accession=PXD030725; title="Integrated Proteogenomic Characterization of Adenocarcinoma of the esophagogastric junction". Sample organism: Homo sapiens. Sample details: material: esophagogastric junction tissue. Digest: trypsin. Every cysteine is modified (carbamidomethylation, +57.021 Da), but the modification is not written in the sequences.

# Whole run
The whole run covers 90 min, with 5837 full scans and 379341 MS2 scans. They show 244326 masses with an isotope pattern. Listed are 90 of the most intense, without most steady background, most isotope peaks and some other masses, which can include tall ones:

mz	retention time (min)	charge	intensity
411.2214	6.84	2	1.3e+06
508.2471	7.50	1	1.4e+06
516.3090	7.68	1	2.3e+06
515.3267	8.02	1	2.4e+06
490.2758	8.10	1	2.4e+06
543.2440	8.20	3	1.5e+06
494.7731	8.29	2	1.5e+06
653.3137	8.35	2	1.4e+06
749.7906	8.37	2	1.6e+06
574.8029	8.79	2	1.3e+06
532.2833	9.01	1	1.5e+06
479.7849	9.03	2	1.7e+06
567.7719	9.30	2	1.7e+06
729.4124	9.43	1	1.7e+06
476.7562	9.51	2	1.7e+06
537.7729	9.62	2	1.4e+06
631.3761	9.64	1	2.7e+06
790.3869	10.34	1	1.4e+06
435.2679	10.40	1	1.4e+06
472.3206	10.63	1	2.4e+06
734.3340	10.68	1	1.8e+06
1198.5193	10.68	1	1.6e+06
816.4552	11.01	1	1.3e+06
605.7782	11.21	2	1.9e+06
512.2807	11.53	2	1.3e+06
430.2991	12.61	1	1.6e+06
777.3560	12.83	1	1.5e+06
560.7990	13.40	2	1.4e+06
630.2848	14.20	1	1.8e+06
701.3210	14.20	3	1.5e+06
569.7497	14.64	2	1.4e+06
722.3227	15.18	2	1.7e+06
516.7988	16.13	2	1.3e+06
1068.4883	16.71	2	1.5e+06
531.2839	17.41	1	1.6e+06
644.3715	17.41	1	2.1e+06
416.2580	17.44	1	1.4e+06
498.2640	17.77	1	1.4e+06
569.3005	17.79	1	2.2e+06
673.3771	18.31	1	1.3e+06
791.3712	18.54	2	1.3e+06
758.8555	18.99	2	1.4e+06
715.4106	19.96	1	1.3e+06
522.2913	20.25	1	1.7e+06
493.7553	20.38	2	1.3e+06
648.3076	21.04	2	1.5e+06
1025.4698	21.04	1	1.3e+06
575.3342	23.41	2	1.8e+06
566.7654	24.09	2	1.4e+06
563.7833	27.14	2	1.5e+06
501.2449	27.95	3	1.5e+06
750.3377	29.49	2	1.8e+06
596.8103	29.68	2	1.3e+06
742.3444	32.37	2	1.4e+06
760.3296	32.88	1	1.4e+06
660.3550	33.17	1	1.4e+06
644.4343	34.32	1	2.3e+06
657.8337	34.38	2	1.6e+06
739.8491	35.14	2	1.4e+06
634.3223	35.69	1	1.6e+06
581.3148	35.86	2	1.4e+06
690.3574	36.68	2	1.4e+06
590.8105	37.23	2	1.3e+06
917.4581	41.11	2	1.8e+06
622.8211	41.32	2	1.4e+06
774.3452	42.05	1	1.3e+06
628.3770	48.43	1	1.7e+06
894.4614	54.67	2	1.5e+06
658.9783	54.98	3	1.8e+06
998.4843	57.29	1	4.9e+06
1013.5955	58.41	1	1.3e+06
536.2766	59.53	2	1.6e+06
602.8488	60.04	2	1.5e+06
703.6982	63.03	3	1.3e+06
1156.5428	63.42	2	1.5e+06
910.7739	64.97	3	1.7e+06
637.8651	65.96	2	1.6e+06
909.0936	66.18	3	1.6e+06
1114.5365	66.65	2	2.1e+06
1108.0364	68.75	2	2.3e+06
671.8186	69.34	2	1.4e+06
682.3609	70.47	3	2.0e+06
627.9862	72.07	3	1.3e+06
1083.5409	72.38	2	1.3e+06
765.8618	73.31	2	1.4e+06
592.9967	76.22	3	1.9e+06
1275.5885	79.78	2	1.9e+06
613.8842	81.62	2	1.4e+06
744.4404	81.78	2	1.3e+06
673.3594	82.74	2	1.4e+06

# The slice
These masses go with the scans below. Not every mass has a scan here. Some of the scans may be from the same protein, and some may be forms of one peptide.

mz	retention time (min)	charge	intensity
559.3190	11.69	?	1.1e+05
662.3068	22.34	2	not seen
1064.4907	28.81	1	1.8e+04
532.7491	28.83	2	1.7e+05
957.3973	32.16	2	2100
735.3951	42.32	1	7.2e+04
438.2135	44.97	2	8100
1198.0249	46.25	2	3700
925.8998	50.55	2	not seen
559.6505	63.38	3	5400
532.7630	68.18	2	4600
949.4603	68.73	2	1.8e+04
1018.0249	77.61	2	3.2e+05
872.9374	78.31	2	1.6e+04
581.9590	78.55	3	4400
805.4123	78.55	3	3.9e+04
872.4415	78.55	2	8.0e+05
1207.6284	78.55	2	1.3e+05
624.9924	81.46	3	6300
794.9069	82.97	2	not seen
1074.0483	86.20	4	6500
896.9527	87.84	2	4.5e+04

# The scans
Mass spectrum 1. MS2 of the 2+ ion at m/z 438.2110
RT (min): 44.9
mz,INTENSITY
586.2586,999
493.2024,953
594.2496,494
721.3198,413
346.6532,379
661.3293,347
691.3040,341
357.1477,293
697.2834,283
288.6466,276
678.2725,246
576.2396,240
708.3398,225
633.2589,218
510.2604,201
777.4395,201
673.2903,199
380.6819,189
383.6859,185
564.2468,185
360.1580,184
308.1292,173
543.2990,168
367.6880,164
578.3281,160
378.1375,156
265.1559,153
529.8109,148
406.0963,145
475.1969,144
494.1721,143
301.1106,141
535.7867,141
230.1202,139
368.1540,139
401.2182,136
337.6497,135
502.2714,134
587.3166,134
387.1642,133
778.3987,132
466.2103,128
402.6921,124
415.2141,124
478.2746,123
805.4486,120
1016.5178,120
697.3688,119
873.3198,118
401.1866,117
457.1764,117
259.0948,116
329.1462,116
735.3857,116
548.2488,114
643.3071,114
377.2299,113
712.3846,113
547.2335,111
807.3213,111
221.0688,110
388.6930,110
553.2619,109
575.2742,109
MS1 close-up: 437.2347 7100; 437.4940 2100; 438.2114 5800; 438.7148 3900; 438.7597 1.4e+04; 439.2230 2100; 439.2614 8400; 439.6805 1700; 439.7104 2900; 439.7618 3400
Assignments: no assignments
Peptide matches: no peptide assigned

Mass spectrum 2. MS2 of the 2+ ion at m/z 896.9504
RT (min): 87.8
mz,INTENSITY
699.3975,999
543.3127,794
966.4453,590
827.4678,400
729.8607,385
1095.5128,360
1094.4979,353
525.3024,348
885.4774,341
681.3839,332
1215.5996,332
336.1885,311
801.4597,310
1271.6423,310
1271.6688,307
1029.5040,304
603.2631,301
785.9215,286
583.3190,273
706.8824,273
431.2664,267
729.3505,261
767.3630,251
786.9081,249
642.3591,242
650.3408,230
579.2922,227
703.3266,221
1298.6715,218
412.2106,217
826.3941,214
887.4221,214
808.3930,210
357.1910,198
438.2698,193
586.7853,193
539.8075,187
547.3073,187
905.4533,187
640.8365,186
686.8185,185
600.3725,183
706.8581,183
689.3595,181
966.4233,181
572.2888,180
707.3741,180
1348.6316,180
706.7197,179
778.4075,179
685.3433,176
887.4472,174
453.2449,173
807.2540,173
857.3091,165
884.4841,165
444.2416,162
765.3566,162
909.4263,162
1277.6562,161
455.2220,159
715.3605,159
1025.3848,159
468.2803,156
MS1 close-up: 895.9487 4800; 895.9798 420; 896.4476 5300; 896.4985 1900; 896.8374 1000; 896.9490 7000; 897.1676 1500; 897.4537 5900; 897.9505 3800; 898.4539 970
Assignments: 336.1885 y3; 357.1910 int. GWL; 444.2416 b5; 525.3024 b6-18; 543.3127 b6; 579.2922 y5; 681.3839 b8-18; 699.3975 b8; 765.3566 y6; 827.4678 b9; 884.4841 b10; 909.4263 y8; 966.4453 y9; 1094.4979 y10; 1271.6423 b14
Peptide matches: {"LTAASVGVQGSGWGWLGF": "99%"}

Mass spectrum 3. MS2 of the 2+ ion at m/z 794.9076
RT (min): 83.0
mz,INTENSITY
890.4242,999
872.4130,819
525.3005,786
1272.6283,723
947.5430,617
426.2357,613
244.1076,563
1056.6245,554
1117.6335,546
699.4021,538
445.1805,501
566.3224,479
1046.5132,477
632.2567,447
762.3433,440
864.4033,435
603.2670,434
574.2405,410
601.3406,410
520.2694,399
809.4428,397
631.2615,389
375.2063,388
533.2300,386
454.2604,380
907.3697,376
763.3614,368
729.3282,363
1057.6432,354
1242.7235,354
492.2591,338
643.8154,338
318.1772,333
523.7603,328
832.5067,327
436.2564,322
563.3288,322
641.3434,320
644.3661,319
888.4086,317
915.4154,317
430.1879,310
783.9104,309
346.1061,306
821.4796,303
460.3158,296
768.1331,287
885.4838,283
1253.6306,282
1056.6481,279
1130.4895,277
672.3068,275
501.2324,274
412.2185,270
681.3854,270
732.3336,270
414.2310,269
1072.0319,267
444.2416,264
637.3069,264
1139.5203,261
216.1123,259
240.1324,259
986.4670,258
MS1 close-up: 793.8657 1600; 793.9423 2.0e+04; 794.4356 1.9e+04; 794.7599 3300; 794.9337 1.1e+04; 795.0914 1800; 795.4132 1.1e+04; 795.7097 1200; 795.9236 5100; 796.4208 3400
Against scan 2, the neutral mass is about 204.09 Da lighter. The peaks in common include scan 2's b5 and b8. Shifted by that mass: scan 2's y5 to 375.2063 (y3 here), y9 to 762.3433 (y7 here), y10 to 890.4242 (y8 here).
Assignments: 318.1772 y2; 375.2063 y3; 426.2357 b5-18; 430.1879 int. WGW; 444.2416 b5; 525.3005 b6-18; 681.3854 b8-18; 699.4021 b8; 762.3433 y7; 809.4428 b9-18; 872.4130 y8-18; 890.4242 y8; 1046.5132 y10; 1253.6306 b14-18
Peptide matches: {"LTAASVGVQGSGWGWL": "90%"}

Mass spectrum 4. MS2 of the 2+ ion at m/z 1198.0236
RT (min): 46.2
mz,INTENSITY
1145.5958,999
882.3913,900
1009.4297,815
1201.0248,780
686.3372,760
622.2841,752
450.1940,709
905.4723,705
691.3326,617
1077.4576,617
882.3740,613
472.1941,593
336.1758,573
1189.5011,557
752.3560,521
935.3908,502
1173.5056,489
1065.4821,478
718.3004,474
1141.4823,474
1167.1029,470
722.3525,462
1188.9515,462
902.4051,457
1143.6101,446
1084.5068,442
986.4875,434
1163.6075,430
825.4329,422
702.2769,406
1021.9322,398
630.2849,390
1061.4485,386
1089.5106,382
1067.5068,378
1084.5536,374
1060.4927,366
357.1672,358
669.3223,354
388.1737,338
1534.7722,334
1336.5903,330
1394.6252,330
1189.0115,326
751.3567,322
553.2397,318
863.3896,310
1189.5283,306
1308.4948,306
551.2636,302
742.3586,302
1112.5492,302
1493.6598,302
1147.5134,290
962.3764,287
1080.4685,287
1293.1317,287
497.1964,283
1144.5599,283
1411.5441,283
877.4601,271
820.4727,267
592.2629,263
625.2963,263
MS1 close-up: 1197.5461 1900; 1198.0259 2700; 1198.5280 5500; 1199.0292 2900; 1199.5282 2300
Assignments: no assignments
Peptide matches: unknown

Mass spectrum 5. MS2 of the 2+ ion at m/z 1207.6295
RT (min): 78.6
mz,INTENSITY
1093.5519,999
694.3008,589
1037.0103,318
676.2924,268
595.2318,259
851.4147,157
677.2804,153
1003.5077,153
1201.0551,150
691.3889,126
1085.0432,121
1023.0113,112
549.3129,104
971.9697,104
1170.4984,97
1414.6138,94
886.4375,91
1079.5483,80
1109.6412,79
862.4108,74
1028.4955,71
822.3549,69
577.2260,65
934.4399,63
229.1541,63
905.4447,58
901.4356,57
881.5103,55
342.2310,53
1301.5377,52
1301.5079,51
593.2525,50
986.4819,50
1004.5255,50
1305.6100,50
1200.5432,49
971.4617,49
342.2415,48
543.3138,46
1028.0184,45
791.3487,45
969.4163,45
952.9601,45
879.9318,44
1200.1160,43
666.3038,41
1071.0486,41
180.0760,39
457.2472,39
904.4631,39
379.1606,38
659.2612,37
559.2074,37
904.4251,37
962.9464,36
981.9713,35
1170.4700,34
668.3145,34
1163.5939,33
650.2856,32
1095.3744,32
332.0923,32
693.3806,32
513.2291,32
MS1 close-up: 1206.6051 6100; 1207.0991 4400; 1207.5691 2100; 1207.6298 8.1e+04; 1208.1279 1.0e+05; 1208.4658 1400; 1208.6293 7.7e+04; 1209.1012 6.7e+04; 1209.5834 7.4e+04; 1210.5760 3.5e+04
Assignments: 229.1541 y2; 342.2415 y3; 549.3129 b5; 691.3889 b7; 851.4147 b8; 881.5103 y9-18; 901.4356 b17(2+); 971.4617 b19-18(2+); 971.9697 b19-17(2+); 1028.0184 b20-18(2+); 1028.4955 b20-17(2+); 1037.0103 b20(2+); 1085.0432 b21-17(2+); 1093.5519 b21(2+); 1109.6412 y11; 1305.6100 b12
Peptide matches: {"GHLQIAACPNQDPLQGTTGLIPL": "90%"}

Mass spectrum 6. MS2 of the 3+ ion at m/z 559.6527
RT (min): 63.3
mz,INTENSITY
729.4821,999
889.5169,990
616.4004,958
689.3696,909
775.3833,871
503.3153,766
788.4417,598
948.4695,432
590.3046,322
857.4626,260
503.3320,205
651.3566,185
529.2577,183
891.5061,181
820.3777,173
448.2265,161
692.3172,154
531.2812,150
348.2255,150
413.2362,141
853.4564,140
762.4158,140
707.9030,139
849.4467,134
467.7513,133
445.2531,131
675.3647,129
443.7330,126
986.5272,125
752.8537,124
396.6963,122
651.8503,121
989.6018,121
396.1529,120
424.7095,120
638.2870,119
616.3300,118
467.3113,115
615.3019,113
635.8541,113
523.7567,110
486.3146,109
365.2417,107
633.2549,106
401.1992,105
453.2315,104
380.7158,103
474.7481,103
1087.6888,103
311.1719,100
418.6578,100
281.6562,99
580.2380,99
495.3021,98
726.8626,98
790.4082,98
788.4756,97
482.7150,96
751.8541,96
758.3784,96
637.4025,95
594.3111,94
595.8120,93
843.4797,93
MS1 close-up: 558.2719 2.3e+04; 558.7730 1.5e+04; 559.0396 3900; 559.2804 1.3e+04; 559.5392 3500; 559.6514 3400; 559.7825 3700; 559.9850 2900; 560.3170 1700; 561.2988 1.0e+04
Assignments: 311.1719 int. PNV; 365.2417 y7(2+); 448.2265 int. HPNV; 474.7481 b8(2+); 503.3153 y5; 531.2812 b9(2+); 590.3046 b5; 616.3300 b11(2+); 616.4004 y6; 689.3696 b6; 729.4821 y7; 788.4417 b7; 889.5169 y8; 948.4695 b8
Peptide matches: {"LQHPNVVCLLGVVTK": "99%"}

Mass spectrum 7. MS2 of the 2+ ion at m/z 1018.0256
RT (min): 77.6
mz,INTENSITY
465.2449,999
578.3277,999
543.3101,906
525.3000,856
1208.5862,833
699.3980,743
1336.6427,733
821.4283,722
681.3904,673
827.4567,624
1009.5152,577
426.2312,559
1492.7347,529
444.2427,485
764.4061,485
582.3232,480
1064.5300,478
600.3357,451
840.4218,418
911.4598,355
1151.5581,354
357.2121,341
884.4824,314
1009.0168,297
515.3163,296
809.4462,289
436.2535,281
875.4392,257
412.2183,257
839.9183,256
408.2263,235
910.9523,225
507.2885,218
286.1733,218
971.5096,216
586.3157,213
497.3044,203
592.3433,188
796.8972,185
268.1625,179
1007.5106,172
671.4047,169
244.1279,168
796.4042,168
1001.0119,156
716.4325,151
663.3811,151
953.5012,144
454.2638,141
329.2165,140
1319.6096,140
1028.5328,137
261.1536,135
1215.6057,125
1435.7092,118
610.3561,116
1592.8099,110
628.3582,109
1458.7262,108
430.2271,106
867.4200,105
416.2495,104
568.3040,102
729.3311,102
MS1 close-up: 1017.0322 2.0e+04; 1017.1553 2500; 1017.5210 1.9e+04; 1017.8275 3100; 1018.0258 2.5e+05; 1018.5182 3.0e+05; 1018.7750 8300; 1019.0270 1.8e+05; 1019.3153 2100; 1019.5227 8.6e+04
Relative to scan 2, the neutral mass is about 242.15 Da heavier. Recurring here: that scan's b5, b6, b8, b9 and b10. Moved by the same mass: that scan's y3 to 578.3277 (y5 here), y5 to 821.4283 (y7 here), y6 to 1007.5106 (y8 here), y8 to 1151.5581 (y10 here), y9 to 1208.5862 (y11 here).
Assignments: 244.1279 y2-17; 261.1536 y2; 268.1625 b3-18; 286.1733 b3; 329.2165 a4; 357.2121 b4; 408.2263 y3; 416.2495 a5; 426.2312 b5-18; 444.2427 b5; 465.2449 y4; 515.3163 a6; 525.3000 b6-18; 543.3101 b6; 578.3277 y5; 582.3232 b7-18; 600.3357 b7; 671.4047 a8; 681.3904 b8-18; 699.3980 b8; 764.4061 y6; 796.4042 y15(2+); 809.4462 b9-18; 821.4283 y7; 827.4567 b9; 839.9183 y16(2+); 840.4218 y16(2+) iso1; 875.4392 y17(2+); 884.4824 b10; 910.9523 y18(2+); 911.4598 y18(2+) iso1; 953.5012 b11-18; 971.5096 b11; 1007.5106 y8; 1009.0168 parent-18(2+); 1009.5152 parent-17(2+); 1028.5328 b12; 1064.5300 y9; 1151.5581 y10; 1208.5862 y11; 1319.6096 y12-17; 1336.6427 y12; 1435.7092 y13; 1492.7347 y14
Peptide matches: {"LTAASVGVQGSGWGWLGFNK": "99%"}

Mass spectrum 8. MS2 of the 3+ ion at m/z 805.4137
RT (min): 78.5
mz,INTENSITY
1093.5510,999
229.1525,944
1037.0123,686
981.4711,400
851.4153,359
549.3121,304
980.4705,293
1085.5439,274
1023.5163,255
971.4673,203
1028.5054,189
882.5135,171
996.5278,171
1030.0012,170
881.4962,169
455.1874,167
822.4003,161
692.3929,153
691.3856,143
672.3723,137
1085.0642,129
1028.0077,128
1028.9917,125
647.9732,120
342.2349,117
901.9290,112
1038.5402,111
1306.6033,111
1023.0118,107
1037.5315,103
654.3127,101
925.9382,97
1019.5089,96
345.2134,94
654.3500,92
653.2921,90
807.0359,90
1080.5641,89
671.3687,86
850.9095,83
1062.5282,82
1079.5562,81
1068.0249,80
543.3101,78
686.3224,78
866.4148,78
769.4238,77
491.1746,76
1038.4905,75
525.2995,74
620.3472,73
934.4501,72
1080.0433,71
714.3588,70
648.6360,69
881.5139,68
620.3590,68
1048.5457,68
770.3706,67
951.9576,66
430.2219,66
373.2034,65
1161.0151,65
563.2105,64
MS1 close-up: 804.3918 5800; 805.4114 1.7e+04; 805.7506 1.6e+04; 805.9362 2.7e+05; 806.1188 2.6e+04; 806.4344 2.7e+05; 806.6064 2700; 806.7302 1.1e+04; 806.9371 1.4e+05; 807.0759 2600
Same neutral mass as scan 5, in a different charge state and at about the same time. Recurring here: scan 5's b5, b7, b8, b20(2+), b21(2+), y2 and y3.
Assignments: 229.1525 y2; 342.2349 y3; 455.1874 int. PNQD; 549.3121 b5; 620.3472 b6; 653.2921 b12(2+); 691.3856 b7; 822.4003 b15(2+); 850.9095 b16(2+); 851.4153 b8; 881.5139 y9-18; 951.9576 b18(2+); 971.4673 b19-18(2+); 980.4705 b19(2+); 1028.0077 b20-18(2+); 1028.5054 b20-17(2+); 1037.0123 b20(2+); 1062.5282 b10; 1093.5510 b21(2+)
Peptide matches: {"GHLQIAACPNQDPLQGTTGLIPL": "99%"}

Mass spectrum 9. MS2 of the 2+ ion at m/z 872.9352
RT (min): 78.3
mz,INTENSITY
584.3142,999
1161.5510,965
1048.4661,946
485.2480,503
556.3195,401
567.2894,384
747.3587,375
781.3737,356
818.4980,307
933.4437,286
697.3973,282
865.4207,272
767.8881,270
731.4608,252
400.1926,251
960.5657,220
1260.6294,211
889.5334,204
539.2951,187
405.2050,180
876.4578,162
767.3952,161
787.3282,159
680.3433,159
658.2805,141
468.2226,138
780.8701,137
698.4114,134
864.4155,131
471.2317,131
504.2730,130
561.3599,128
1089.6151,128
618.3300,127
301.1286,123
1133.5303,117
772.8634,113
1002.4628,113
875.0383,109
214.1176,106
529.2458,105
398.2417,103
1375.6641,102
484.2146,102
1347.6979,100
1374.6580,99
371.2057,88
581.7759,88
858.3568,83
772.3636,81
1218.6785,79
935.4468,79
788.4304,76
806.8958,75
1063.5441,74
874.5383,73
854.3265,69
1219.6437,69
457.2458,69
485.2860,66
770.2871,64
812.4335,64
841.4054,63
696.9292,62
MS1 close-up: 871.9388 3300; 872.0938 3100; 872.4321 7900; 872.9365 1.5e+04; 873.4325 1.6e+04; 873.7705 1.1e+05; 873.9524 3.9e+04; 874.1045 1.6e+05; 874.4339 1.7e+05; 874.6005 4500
Assignments: 214.1176 int. NV; 301.1286 int. WN; 371.2057 b3; 400.1926 int. WNV; 405.2050 y3; 468.2226 b4-17; 485.2480 b4; 504.2730 y4; 556.3195 a5; 567.2894 b5-17; 584.3142 b5; 697.3973 b6; 747.3587 y6; 772.3636 y12-17(2+); 772.8634 y12-17(2+) iso1; 780.8701 y12(2+); 812.4335 b7; 864.4155 parent-17(2+); 933.4437 y7; 1048.4661 y8; 1161.5510 y9; 1260.6294 y10; 1374.6580 y11; 1375.6641 y11 iso1
Peptide matches: {"AIWNVIN[Deamidated]WENVTER": "99%"}

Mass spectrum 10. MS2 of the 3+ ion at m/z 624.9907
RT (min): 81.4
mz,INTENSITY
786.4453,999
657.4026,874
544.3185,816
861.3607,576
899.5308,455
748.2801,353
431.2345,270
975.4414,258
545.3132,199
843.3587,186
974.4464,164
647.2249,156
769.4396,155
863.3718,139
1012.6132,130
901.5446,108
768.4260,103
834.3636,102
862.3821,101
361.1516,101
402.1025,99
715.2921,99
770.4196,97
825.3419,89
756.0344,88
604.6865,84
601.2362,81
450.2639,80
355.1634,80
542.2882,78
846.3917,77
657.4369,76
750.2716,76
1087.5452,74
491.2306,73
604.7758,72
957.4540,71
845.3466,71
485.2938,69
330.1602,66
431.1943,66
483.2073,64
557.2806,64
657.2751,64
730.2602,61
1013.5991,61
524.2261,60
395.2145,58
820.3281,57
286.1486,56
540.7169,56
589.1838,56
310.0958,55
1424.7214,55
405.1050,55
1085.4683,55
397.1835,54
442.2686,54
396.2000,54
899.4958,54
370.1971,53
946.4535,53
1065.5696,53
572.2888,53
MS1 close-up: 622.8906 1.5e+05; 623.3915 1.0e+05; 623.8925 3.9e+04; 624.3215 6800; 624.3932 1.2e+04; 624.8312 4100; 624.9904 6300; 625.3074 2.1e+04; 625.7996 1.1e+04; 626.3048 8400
Assignments: 286.1486 y2-17; 405.1050 int. ECD; 431.2345 y3; 450.2639 y7(2+); 544.3185 y4; 657.4026 y5; 748.2801 b6; 786.4453 y6; 843.3587 b7-18; 861.3607 b7; 899.5308 y7; 946.4535 a8; 974.4464 b8; 1012.6132 y8; 1424.7214 b12-18
Peptide matches: {"LTEECDLLIEIIQQR": "99%"}

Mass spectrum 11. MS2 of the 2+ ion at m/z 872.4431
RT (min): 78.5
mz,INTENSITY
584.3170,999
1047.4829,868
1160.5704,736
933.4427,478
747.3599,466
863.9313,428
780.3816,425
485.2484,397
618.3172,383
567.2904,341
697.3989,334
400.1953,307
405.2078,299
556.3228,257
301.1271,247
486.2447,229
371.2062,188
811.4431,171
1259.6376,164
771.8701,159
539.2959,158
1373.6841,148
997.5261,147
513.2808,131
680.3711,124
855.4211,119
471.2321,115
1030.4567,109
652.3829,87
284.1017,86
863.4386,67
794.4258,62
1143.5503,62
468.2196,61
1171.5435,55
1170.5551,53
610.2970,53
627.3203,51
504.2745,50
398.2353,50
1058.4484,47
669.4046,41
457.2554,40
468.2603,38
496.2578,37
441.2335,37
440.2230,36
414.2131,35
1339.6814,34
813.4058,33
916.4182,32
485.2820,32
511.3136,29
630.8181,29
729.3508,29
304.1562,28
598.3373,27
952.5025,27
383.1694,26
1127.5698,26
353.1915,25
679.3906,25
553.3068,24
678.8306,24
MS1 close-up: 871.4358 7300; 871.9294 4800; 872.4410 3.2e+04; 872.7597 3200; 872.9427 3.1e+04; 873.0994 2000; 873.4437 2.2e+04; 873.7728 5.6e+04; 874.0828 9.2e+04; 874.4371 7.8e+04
Against scan 9, the neutral mass is about 0.98 Da lighter. Shared peaks include scan 9's b3, b4, b5, b6, y3, y4, y6 and y7. Moved by the same mass: scan 9's b7 to 811.4431, y8 to 1047.4829, y9 to 1160.5704, y10 to 1259.6376, y11 to 1373.6841.
Assignments: 301.1271 int. WN; 304.1562 y2; 353.1915 b3-18; 371.2062 b3; 400.1953 int. WNV; 405.2078 y3; 414.2131 int. IWN; 457.2554 a4; 468.2196 b4-17; 485.2484 b4; 504.2745 y4; 513.2808 int. IWNV; 556.3228 a5; 567.2904 b5-17; 584.3170 b5; 618.3172 y5; 669.4046 a6; 678.8306 y11-17(2+); 679.3906 b6-18; 680.3711 b6-17; 697.3989 b6; 729.3508 y6-18; 747.3599 y6; 771.8701 y12-17(2+); 780.3816 y12(2+); 794.4258 b7-17; 811.4431 b7; 863.4386 parent-18(2+); 863.9313 parent-17(2+); 916.4182 y7-17; 933.4427 y7; 997.5261 b8; 1030.4567 y8-17; 1047.4829 y8; 1143.5503 y9-17; 1160.5704 y9; 1259.6376 y10; 1339.6814 b11; 1373.6841 y11
Peptide matches: {"AIWNVINWENVTER": "99%"}

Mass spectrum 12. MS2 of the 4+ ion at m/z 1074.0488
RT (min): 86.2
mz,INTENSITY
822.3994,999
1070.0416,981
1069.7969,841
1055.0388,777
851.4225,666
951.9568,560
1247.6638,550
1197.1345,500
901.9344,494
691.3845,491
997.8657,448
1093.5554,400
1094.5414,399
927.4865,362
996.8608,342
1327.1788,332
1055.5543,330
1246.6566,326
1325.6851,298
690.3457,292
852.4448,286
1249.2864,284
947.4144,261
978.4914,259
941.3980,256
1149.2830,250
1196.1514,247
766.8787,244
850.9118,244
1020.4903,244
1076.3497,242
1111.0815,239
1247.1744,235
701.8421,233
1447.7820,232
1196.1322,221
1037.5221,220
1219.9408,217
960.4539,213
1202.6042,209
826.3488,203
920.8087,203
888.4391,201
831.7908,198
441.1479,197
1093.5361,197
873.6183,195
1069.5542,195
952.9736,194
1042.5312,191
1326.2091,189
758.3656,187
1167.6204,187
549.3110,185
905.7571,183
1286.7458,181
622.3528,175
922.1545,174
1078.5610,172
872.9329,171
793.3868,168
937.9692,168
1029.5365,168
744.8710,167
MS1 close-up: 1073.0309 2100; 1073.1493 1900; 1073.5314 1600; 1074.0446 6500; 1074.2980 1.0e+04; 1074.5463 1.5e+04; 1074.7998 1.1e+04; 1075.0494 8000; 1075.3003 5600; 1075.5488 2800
Relative to scan 5, the neutral mass is about 1878.92 Da heavier. The peaks in common include scan 5's b5, b7, b8 and b21(2+).
Assignments: 549.3110 b5; 691.3845 b7; 758.3656 b14(2+); 822.3994 b15(2+); 850.9118 b16(2+); 851.4225 b8; 951.9568 b18(2+); 996.8608 y26(3+); 1069.5542 parent-18(4+); 1069.7969 parent-17(4+); 1070.0416 parent-17(4+) iso1; 1093.5554 b21(2+); 1111.0815 y18(2+); 1167.6204 y19(2+); 1196.1322 y20(2+); 1246.6566 y21(2+); 1325.6851 y23(2+)
Peptide matches: {"GHLQIAACPNQDPLQGTTGLIPLLGIDVWEHAYYLQYK": "90%"}

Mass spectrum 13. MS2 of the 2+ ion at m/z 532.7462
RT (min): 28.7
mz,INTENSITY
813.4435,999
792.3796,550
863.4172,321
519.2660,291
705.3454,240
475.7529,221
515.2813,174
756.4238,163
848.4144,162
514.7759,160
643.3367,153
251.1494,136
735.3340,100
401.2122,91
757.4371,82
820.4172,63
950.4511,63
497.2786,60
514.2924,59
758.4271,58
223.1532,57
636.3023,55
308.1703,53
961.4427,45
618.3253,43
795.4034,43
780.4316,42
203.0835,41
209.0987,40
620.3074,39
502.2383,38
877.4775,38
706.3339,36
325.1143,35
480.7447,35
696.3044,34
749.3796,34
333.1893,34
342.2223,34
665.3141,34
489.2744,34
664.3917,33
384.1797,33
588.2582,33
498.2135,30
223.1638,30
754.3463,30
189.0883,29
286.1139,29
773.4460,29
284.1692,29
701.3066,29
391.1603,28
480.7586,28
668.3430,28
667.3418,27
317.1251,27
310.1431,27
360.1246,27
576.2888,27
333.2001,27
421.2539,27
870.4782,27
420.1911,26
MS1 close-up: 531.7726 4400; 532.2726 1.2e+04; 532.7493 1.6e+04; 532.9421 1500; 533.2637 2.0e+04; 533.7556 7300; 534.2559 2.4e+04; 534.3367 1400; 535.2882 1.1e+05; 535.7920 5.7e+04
Assignments: 502.2383 y4-17; 519.2660 y4; 705.3454 y5; 792.3796 y6; 863.4172 y7; 950.4511 y8
Peptide matches: {"NSASWALCR": "99%"}

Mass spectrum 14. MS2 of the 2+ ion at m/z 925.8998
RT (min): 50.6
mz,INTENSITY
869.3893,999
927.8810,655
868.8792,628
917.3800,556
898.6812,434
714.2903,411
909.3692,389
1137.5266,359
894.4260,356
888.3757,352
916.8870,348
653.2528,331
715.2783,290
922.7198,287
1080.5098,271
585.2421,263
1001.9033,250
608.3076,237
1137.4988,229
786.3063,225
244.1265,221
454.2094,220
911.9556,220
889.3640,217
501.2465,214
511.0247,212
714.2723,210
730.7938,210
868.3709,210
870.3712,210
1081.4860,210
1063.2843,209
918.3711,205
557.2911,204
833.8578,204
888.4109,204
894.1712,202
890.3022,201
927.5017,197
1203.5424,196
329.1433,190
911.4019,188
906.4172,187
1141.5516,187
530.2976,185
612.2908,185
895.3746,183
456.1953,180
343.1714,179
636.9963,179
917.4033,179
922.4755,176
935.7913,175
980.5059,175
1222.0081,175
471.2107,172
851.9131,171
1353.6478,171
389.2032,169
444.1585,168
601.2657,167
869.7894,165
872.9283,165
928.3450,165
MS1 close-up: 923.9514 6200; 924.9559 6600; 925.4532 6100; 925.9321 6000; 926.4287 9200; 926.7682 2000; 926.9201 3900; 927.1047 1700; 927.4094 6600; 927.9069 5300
Assignments: 244.1265 y2-17; 454.2094 b5; 471.2107 int. PGGQM; 585.2421 b6; 714.2903 b7; 868.3709 b9; 868.8792 y15(2+); 916.8870 parent-18(2+); 917.3800 parent-17(2+); 1080.5098 y8; 1137.5266 y9
Peptide matches: {"NPGGQMEGPWCFTQNK": "90%"}

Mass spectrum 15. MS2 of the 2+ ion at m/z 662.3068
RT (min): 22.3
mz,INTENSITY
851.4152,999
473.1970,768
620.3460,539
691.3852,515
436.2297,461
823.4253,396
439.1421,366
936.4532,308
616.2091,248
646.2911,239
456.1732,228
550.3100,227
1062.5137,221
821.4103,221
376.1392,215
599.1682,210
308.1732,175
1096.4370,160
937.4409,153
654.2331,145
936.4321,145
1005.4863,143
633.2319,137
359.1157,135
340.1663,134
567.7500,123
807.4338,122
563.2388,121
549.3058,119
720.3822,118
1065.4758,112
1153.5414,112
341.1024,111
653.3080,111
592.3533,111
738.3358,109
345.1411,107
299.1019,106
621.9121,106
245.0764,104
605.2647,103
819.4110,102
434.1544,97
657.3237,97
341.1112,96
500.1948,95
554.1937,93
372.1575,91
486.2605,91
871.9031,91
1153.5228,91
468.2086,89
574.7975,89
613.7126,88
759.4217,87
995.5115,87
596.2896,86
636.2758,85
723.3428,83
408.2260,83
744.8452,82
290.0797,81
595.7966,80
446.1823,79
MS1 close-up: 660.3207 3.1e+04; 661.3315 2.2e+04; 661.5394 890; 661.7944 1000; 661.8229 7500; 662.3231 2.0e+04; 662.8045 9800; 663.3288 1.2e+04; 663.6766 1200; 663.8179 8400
Compared with scan 8, this peptide measures about 1090.62 Da lighter. Recurring here: that scan's b5, b6, b7, b8 and b10.
Assignments: 245.0764 y2-17; 308.1732 b3; 359.1157 y3-17; 376.1392 y3; 436.2297 b4; 456.1732 y4-17; 473.1970 y4; 549.3058 b5; 592.3533 a6; 595.7966 b11(2+); 616.2091 y5-17; 620.3460 b6; 633.2319 y5; 653.3080 parent-18(2+); 691.3852 b7; 823.4253 a8; 851.4152 b8; 1062.5137 b10
Peptide matches: {"GHLQIAACPNQD": "99%"}

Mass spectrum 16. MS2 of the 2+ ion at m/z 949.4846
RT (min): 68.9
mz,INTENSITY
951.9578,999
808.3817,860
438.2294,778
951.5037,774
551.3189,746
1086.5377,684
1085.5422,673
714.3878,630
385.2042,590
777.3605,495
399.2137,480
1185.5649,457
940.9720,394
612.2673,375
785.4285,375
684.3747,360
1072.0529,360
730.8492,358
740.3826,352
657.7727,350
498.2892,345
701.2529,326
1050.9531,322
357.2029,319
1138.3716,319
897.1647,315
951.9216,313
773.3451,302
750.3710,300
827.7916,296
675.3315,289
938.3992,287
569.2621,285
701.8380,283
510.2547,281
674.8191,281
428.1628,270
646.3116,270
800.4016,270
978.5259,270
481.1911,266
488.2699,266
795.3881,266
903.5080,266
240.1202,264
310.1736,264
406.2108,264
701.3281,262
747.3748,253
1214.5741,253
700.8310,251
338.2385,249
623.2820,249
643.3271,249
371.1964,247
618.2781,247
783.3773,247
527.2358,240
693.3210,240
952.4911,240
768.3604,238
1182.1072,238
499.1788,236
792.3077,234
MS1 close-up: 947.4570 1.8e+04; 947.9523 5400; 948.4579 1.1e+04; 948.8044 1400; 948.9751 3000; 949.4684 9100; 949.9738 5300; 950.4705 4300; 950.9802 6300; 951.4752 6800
Assignments: 310.1736 y2; 385.2042 int. GIDV; 438.2294 y3; 498.2892 b5; 551.3189 y4; 684.3747 b6; 700.8310 y10(2+); 701.3281 y10(2+) iso1; 714.3878 y5; 750.3710 y11(2+); 795.3881 b7-18; 940.9720 parent-17(2+); 1085.5422 y8; 1086.5377 y8 iso1; 1214.5741 y9
Peptide matches: {"LGIDVWEHAYYLQYK": "99%"}

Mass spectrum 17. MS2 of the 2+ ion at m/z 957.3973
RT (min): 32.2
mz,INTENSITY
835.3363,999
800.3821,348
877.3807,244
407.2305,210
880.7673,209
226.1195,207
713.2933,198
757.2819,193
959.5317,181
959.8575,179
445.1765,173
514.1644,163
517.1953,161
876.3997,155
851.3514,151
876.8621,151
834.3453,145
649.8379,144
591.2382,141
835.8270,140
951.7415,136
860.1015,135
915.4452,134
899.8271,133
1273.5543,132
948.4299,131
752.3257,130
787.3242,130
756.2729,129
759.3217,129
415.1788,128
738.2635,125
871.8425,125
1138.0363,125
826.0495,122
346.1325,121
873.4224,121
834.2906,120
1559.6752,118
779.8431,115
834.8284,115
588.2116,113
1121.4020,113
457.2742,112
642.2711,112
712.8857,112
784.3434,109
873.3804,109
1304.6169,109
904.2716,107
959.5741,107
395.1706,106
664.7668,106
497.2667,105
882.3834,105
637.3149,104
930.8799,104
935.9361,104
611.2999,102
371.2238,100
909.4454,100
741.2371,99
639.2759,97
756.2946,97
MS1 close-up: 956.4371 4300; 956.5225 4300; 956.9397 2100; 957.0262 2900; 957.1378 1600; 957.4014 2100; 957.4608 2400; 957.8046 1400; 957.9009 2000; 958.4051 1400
Assignments: 407.2305 y3; 637.3149 y5; 738.2635 b7-18; 756.2729 b7; 800.3821 y6; 1273.5543 y11
Peptide matches: {"[Gln->pyro-Glu]-QQSADQDAESAYTEPYK": "90%"}

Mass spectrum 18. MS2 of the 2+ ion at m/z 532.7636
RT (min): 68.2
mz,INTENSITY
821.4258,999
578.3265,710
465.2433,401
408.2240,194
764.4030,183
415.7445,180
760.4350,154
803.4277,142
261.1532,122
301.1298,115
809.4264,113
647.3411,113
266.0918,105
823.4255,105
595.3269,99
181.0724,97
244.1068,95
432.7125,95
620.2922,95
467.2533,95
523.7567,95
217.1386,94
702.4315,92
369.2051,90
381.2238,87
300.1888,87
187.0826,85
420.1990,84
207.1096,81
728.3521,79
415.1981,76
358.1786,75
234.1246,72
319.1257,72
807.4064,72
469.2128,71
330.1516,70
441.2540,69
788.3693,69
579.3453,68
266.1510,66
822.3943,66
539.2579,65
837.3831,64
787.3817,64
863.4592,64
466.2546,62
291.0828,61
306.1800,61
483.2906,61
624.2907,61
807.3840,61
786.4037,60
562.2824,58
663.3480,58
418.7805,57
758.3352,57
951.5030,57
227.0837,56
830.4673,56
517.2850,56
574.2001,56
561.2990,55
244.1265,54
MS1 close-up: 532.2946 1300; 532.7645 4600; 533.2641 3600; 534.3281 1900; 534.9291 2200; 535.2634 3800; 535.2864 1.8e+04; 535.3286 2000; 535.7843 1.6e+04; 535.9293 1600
Compared with scan 7, the neutral mass is about 970.52 Da lighter. The peaks in common include scan 7's y2, y3, y4, y5, y6 and y7.
Assignments: 244.1068 b2; 244.1265 y2-17; 261.1532 y2; 301.1298 b3; 408.2240 y3; 465.2433 y4; 523.7567 parent-18(2+); 561.2990 y5-17; 578.3265 y5; 764.4030 y6; 821.4258 y7
Peptide matches: {"GWGWLGFNK": "99%"}

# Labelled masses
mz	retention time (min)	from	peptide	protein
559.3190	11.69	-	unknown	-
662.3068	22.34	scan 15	GHLQIAACPNQD	SOD2
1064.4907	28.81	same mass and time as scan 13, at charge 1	NSASWALCR	MID1
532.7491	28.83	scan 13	NSASWALCR	MID1
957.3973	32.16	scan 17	[Gln->pyro-Glu]-QQSADQDAESAYTEPYK	FGD5
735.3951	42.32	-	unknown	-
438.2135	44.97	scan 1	unknown	-
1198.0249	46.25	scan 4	unknown	-
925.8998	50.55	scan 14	NPGGQMEGPWCFTQNK	ROR2
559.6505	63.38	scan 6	LQHPNVVCLLGVVTK	ROR2
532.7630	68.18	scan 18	GWGWLGFNK	SOD2
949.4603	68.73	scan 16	LGIDVWEHAYYLQYK	SOD2
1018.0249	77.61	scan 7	LTAASVGVQGSGWGWLGFNK	SOD2
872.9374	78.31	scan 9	AIWNVIN[Deamidated]WENVTER	SOD2
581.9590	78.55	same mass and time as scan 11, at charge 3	AIWNVINWENVTER	SOD2
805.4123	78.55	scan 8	GHLQIAACPNQDPLQGTTGLIPL	SOD2
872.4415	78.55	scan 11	AIWNVINWENVTER	SOD2
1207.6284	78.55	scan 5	GHLQIAACPNQDPLQGTTGLIPL	SOD2
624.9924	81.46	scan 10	LTEECDLLIEIIQQR	MID1
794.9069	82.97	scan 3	LTAASVGVQGSGWGWL	SOD2
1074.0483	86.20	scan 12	GHLQIAACPNQDPLQGTTGLIPLLGIDVWEHAYYLQYK	SOD2
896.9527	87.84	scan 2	LTAASVGVQGSGWGWLGF	SOD2

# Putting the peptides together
- Scans 2, 3, 5, 7, 8, 9, 11, 12, 15, 16 and 18: 9 peptides of Superoxide dismutase [Mn], mitochondrial (SOD2, P04179). These scans cover residues 135-154, 157-194 and 203-216 of its 222 residues.
- Scans 6 and 14: 2 peptides of Tyrosine-protein kinase transmembrane receptor ROR2 (ROR2, Q01974). These scans cover residues 367-382 and 531-545 of its 943 residues.
- Scans 10 and 13: 2 peptides of E3 ubiquitin-protein ligase Midline-1 (MID1, O15344). These scans cover residues 262-276 and 571-579 of its 667 residues.